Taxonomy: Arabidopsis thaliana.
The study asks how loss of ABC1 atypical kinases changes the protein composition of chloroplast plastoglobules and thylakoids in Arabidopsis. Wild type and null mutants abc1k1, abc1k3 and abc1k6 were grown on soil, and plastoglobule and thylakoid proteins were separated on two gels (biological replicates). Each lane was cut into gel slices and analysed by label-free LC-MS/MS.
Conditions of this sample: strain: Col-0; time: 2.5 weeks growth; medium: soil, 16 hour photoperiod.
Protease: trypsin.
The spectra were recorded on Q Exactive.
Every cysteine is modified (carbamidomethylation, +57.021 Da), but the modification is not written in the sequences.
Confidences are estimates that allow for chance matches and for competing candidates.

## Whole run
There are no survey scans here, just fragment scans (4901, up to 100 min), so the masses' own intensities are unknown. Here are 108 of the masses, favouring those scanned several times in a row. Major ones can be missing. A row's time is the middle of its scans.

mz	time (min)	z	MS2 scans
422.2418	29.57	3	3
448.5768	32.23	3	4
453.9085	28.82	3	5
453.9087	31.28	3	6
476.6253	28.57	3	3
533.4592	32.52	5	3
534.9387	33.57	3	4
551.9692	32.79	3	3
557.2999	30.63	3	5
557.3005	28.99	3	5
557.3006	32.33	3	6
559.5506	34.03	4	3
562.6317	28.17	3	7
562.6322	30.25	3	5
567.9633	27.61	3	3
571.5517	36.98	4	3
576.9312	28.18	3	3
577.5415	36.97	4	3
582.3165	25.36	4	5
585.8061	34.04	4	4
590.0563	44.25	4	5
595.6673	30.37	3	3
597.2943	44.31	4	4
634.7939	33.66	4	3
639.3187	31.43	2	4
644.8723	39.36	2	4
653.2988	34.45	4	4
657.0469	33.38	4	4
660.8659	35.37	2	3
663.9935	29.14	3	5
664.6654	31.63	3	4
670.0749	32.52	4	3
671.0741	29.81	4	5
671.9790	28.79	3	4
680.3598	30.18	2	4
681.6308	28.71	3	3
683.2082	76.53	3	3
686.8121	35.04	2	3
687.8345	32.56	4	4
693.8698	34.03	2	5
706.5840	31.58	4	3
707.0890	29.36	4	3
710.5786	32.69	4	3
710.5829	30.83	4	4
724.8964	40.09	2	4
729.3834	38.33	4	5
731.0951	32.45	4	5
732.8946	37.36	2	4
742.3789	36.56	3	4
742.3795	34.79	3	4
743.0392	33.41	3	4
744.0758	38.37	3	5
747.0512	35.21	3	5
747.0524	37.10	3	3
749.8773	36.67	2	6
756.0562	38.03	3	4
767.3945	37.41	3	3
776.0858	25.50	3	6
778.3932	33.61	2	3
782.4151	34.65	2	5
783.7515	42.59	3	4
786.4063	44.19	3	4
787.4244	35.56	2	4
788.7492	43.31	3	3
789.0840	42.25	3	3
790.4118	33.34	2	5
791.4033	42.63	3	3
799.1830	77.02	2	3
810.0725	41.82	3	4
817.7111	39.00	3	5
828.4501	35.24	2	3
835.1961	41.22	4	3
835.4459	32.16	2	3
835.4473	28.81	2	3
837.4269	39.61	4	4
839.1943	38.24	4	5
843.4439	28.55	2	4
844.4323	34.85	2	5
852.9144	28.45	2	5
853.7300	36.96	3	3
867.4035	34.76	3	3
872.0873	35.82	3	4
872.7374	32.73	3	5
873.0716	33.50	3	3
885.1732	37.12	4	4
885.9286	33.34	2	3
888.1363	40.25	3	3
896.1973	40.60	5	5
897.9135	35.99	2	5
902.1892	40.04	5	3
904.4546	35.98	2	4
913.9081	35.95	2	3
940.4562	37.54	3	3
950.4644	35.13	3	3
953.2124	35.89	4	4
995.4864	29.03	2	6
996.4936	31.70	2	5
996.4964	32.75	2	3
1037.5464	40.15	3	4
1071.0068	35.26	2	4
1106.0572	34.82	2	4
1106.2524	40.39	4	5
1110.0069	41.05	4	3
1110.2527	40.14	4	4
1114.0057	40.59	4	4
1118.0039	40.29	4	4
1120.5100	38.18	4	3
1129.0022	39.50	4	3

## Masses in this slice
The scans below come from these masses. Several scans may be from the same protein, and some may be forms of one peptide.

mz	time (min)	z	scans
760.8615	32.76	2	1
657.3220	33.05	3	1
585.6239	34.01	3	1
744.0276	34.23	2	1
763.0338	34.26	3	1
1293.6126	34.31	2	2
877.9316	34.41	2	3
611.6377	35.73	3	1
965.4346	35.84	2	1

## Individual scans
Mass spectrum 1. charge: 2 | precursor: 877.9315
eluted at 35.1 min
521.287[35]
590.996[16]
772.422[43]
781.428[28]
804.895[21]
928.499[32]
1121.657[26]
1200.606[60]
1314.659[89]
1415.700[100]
Explained peaks: 781.428 [y6], 928.499 [y7], 1200.606 [y10], 1314.659 [y11], 1415.700 [y12], 804.895 [y14-H2O++]
Assignment: AGPNTNGSQFFICTIK (prob. 0.90)

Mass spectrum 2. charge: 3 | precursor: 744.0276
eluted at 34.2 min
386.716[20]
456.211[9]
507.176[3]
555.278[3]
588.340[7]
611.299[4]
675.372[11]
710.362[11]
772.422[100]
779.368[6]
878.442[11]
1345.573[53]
Explained peaks: 588.340 [y6], 675.372 [y7], 772.422 [y8], 386.716 [y8++], 611.299 [b5], 710.362 [b6], 1345.573 [b11], 456.211 [internal-PSGVD], 507.176 [internal-FDED], 555.278 [internal-PSGVDV]
Assignment: YPHNVVFDEDEIPSGVDVAK (prob. 0.90)

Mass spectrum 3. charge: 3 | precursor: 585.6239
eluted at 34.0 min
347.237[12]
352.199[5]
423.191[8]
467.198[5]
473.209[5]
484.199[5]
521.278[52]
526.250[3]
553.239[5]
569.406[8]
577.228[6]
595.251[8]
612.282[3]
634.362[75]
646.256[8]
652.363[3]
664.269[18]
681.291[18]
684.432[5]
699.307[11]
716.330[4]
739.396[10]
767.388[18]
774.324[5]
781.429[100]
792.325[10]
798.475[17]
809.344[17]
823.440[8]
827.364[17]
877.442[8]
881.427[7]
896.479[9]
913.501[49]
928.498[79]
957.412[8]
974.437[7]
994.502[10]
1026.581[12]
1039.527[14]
Explained peaks: 521.278 [y4], 634.362 [y5], 781.429 [y6], 928.498 [y7], 612.282 [b7], 699.307 [b8], 827.364 [b9], 974.437 [b10], 1039.527 [y8-NH3], 595.251 [b7-NH3], 681.291 [b8-H2O], 957.412 [b10-NH3]
Assignment: AGPNTNGSQFFICTIK (prob. 0.90)

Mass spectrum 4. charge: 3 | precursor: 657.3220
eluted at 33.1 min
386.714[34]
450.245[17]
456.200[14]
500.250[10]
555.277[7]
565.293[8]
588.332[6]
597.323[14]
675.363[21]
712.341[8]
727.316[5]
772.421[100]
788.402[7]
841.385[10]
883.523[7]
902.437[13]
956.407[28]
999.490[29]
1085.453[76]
Against scan 2, this peptide measures about 260.12 Da lighter. Shared peaks include that scan's y6, y7, y8 and y8++. Moved by the same mass: that scan's b6 to 450.245 (b4 here), b11 to 1085.453 (b9 here).
Explained peaks: 588.332 [y6], 675.363 [y7], 772.421 [y8], 386.714 [y8++], 565.293 [y11++], 450.245 [b4], 597.323 [b5], 712.341 [b6], 841.385 [b7], 956.407 [b8], 1085.453 [b9], 555.277 [internal-PSGVDV]
Assignment: HNVVFDEDEIPSGVDVAK (prob. 0.99)

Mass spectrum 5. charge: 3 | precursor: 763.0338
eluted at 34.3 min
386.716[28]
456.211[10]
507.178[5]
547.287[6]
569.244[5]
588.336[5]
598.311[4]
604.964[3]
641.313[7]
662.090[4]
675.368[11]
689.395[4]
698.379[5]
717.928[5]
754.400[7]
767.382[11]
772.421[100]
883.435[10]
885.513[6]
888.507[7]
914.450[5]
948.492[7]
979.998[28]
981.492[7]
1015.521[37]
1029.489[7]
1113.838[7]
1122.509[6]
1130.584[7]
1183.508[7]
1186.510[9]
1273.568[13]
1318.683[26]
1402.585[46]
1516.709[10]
Compared with scan 2, the neutral mass is about 57.02 Da heavier. Shared peaks include that scan's y6, y7, y8 and y8++. Shifted by that mass: that scan's b6 to 767.382 (b7 here), b11 to 1402.585 (b12 here).
Explained peaks: 588.336 [y6], 675.368 [y7], 772.421 [y8], 386.716 [y8++], 885.513 [y9], 569.244 [b5], 767.382 [b7], 914.450 [b8], 1029.489 [b9], 1273.568 [b11], 1402.585 [b12], 754.400 [y8-H2O], 456.211 [internal-PSGVD]
Assignment: GYPHNVVFDEDEIPSGVDVAK (prob. 0.90)

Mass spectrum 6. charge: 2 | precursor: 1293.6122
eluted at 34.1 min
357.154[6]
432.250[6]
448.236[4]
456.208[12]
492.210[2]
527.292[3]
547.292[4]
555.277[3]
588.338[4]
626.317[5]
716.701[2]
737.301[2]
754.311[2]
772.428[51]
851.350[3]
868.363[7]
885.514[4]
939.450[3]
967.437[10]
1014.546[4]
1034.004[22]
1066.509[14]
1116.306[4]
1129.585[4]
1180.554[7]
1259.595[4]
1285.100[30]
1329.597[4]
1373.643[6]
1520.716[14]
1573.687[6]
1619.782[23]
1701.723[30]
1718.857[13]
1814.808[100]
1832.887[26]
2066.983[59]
Relative to scan 5, this peptide measures about 299.13 Da heavier. Shared peaks include that scan's y6, y8 and y9. Shifted by that mass: that scan's b5 to 868.363 (b8 here), b7 to 1066.509 (b10 here), b12 to 1701.723 (b15 here).
Explained peaks: 432.250 [y4], 588.338 [y6], 772.428 [y8], 885.514 [y9], 1014.546 [y10], 1129.585 [y11], 1373.643 [y13], 1520.716 [y14], 1619.782 [y15], 1718.857 [y16], 1832.887 [y17], 2066.983 [y19], 1034.004 [y19++], 357.154 [b4], 868.363 [b8], 967.437 [b9], 1066.509 [b10], 1701.723 [b15], 851.350 [b15++], 1814.808 [b16], 737.301 [b7-NH3], 939.450 [a9], 1285.100 [parent-NH3++], 456.208 [internal-PSGVD], 555.277 [internal-PSGVDV]
Assignment: NNAGYPHNVVFDEDEIPSGVDVAK (prob. 0.99)

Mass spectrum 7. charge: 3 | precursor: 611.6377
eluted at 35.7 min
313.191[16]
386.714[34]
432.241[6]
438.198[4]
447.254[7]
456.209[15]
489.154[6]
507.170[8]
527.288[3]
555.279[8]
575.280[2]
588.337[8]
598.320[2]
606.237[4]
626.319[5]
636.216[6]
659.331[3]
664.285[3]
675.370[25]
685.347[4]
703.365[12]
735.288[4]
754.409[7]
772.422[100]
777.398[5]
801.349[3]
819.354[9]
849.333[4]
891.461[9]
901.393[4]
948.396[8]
Relative to scan 4, this peptide measures about 137.05 Da lighter. The peaks in common include that scan's y6, y7, y8 and y8++. Moved by the same mass: that scan's b4 to 313.191 (b3 here), b6 to 575.280 (b5 here), b8 to 819.354 (b7 here), b9 to 948.396 (b8 here).
Explained peaks: 432.241 [y4], 588.337 [y6], 675.370 [y7], 772.422 [y8], 386.714 [y8++], 313.191 [b3], 575.280 [b5], 819.354 [b7], 948.396 [b8], 754.409 [y8-H2O], 801.349 [b7-H2O], 456.209 [internal-PSGVD], 507.170 [internal-FDED], 555.279 [internal-PSGVDV]
Assignment: NVVFDEDEIPSGVDVAK (prob. 0.99)

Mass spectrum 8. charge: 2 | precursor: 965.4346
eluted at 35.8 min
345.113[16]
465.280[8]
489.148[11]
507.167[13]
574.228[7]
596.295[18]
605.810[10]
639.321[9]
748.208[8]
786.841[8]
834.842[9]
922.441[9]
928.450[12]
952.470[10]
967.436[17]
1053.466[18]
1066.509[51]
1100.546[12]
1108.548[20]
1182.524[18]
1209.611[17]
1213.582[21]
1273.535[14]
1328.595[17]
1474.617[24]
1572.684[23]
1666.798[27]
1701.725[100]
Against scan 6, this peptide measures about 656.36 Da lighter. The peaks in common include scan 6's b9, b10 and b15.
Explained peaks: 967.436 [b9], 1066.509 [b10], 1213.582 [b11], 1328.595 [b12], 1572.684 [b14], 786.841 [b14++], 1701.725 [b15], 489.148 [internal-DEDE]
Assignment: NNAGYPHNVVFDEDEIP (prob. 0.85); or none of these (prob. 0.15)

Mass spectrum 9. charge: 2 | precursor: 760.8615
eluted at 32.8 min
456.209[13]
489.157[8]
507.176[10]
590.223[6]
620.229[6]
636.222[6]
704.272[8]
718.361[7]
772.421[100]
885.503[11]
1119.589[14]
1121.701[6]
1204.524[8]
Against scan 7, this peptide measures about 312.18 Da lighter. Recurring here: scan 7's y8. Moved by the same mass: scan 7's b7 to 507.176 (b4 here), b8 to 636.222 (b5 here).
Explained peaks: 772.421 [y8], 885.503 [y9], 507.176 [b4], 636.222 [b5], 1204.524 [b11], 489.157 [b4-H2O], 456.209 [internal-PSGVD]
Assignment: FDEDEIPSGVDVAK (prob. 0.90)

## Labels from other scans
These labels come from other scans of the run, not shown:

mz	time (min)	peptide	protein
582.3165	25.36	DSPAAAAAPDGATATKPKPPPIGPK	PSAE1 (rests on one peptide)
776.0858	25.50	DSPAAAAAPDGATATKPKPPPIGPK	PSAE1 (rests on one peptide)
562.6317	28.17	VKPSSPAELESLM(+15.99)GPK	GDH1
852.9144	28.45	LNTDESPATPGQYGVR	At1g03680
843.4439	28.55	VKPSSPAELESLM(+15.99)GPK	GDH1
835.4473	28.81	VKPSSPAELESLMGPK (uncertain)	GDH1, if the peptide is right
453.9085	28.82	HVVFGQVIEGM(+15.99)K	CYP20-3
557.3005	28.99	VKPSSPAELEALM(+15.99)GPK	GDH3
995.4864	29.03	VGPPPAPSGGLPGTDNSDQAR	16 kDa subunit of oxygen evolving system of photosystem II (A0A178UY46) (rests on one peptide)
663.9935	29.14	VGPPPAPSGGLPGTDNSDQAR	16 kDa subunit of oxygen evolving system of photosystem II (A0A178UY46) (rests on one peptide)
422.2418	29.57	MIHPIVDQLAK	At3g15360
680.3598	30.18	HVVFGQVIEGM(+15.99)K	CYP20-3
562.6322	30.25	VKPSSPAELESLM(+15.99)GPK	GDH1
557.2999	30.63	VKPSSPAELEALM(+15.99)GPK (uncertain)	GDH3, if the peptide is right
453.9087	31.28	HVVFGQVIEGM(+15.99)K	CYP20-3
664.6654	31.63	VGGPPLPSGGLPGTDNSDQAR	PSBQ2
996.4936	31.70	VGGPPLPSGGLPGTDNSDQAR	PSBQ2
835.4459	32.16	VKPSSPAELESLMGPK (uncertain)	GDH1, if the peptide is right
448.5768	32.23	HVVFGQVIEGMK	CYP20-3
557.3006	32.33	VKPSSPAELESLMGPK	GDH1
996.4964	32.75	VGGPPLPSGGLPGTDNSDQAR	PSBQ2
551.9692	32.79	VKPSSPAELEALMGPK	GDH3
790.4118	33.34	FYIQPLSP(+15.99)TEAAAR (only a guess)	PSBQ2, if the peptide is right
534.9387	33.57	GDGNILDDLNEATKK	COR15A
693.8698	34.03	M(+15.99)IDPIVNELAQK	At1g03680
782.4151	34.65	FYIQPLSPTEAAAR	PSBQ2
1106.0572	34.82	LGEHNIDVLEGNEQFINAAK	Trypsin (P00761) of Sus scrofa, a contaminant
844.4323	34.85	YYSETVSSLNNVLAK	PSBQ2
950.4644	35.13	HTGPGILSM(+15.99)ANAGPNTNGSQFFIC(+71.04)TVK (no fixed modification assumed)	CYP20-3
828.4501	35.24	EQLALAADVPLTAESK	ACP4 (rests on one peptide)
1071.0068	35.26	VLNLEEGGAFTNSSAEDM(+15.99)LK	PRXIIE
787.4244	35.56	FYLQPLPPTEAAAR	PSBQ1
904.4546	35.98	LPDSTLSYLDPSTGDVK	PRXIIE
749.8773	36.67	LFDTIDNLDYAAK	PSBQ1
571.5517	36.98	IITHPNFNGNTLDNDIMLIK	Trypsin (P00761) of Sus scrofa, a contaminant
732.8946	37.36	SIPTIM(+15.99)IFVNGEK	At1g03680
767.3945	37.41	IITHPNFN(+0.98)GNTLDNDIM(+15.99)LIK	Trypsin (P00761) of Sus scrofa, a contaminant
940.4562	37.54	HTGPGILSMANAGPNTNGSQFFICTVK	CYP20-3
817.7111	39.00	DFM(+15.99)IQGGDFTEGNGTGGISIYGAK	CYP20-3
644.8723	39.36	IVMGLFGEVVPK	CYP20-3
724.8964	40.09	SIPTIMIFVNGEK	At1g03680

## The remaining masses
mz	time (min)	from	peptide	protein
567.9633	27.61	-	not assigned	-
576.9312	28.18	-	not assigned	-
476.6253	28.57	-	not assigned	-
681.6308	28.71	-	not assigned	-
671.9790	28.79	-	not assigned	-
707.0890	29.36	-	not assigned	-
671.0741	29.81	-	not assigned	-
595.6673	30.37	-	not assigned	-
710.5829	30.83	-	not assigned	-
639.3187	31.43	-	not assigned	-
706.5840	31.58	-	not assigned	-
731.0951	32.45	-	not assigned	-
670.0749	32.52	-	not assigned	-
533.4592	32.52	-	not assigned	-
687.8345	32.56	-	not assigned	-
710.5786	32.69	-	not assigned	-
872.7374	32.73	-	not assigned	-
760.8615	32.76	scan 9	FDEDEIPSGVDVAK	DRT112
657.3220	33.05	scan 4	HNVVFDEDEIPSGVDVAK	DRT112
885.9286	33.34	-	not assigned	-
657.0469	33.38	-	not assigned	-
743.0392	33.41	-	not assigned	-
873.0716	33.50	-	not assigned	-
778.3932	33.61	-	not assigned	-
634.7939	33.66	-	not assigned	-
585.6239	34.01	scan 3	AGPNTNGSQFFICTIK	PNSL5
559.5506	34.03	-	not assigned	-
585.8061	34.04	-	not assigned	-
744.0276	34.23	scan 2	YPHNVVFDEDEIPSGVDVAK	DRT112
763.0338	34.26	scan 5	GYPHNVVFDEDEIPSGVDVAK	DRT112
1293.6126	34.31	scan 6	NNAGYPHNVVFDEDEIPSGVDVAK	DRT112
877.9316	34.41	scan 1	AGPNTNGSQFFICTIK	PNSL5
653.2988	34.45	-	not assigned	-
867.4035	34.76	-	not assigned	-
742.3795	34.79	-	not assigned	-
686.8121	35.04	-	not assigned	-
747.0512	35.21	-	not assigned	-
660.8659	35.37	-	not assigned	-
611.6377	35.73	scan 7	NVVFDEDEIPSGVDVAK	DRT112
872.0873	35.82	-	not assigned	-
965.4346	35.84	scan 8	NNAGYPHNVVFDEDEIP	DRT112
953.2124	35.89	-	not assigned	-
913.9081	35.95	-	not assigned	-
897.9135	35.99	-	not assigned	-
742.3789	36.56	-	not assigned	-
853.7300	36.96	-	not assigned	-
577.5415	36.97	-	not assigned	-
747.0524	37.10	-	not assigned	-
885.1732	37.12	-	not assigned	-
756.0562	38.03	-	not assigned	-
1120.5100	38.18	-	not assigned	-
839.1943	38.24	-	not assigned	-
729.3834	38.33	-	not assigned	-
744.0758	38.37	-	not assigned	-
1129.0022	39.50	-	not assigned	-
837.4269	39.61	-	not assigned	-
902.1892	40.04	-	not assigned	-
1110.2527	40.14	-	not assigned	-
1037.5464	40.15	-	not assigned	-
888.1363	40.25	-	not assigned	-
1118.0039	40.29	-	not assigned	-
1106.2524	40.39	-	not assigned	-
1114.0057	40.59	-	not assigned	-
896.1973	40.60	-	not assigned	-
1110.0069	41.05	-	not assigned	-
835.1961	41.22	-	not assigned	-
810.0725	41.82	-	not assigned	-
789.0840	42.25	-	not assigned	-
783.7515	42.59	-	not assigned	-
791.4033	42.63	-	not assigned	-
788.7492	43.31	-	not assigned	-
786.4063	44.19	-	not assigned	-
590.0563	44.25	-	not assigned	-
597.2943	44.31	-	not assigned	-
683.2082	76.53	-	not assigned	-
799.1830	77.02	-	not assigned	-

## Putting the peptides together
- Scans 2, 4, 5, 6, 7, 8 and 9: 7 peptides of Plastocyanin major isoform, chloroplastic (DRT112, P42699). These scans cover residues 99-122 of its 167 residues.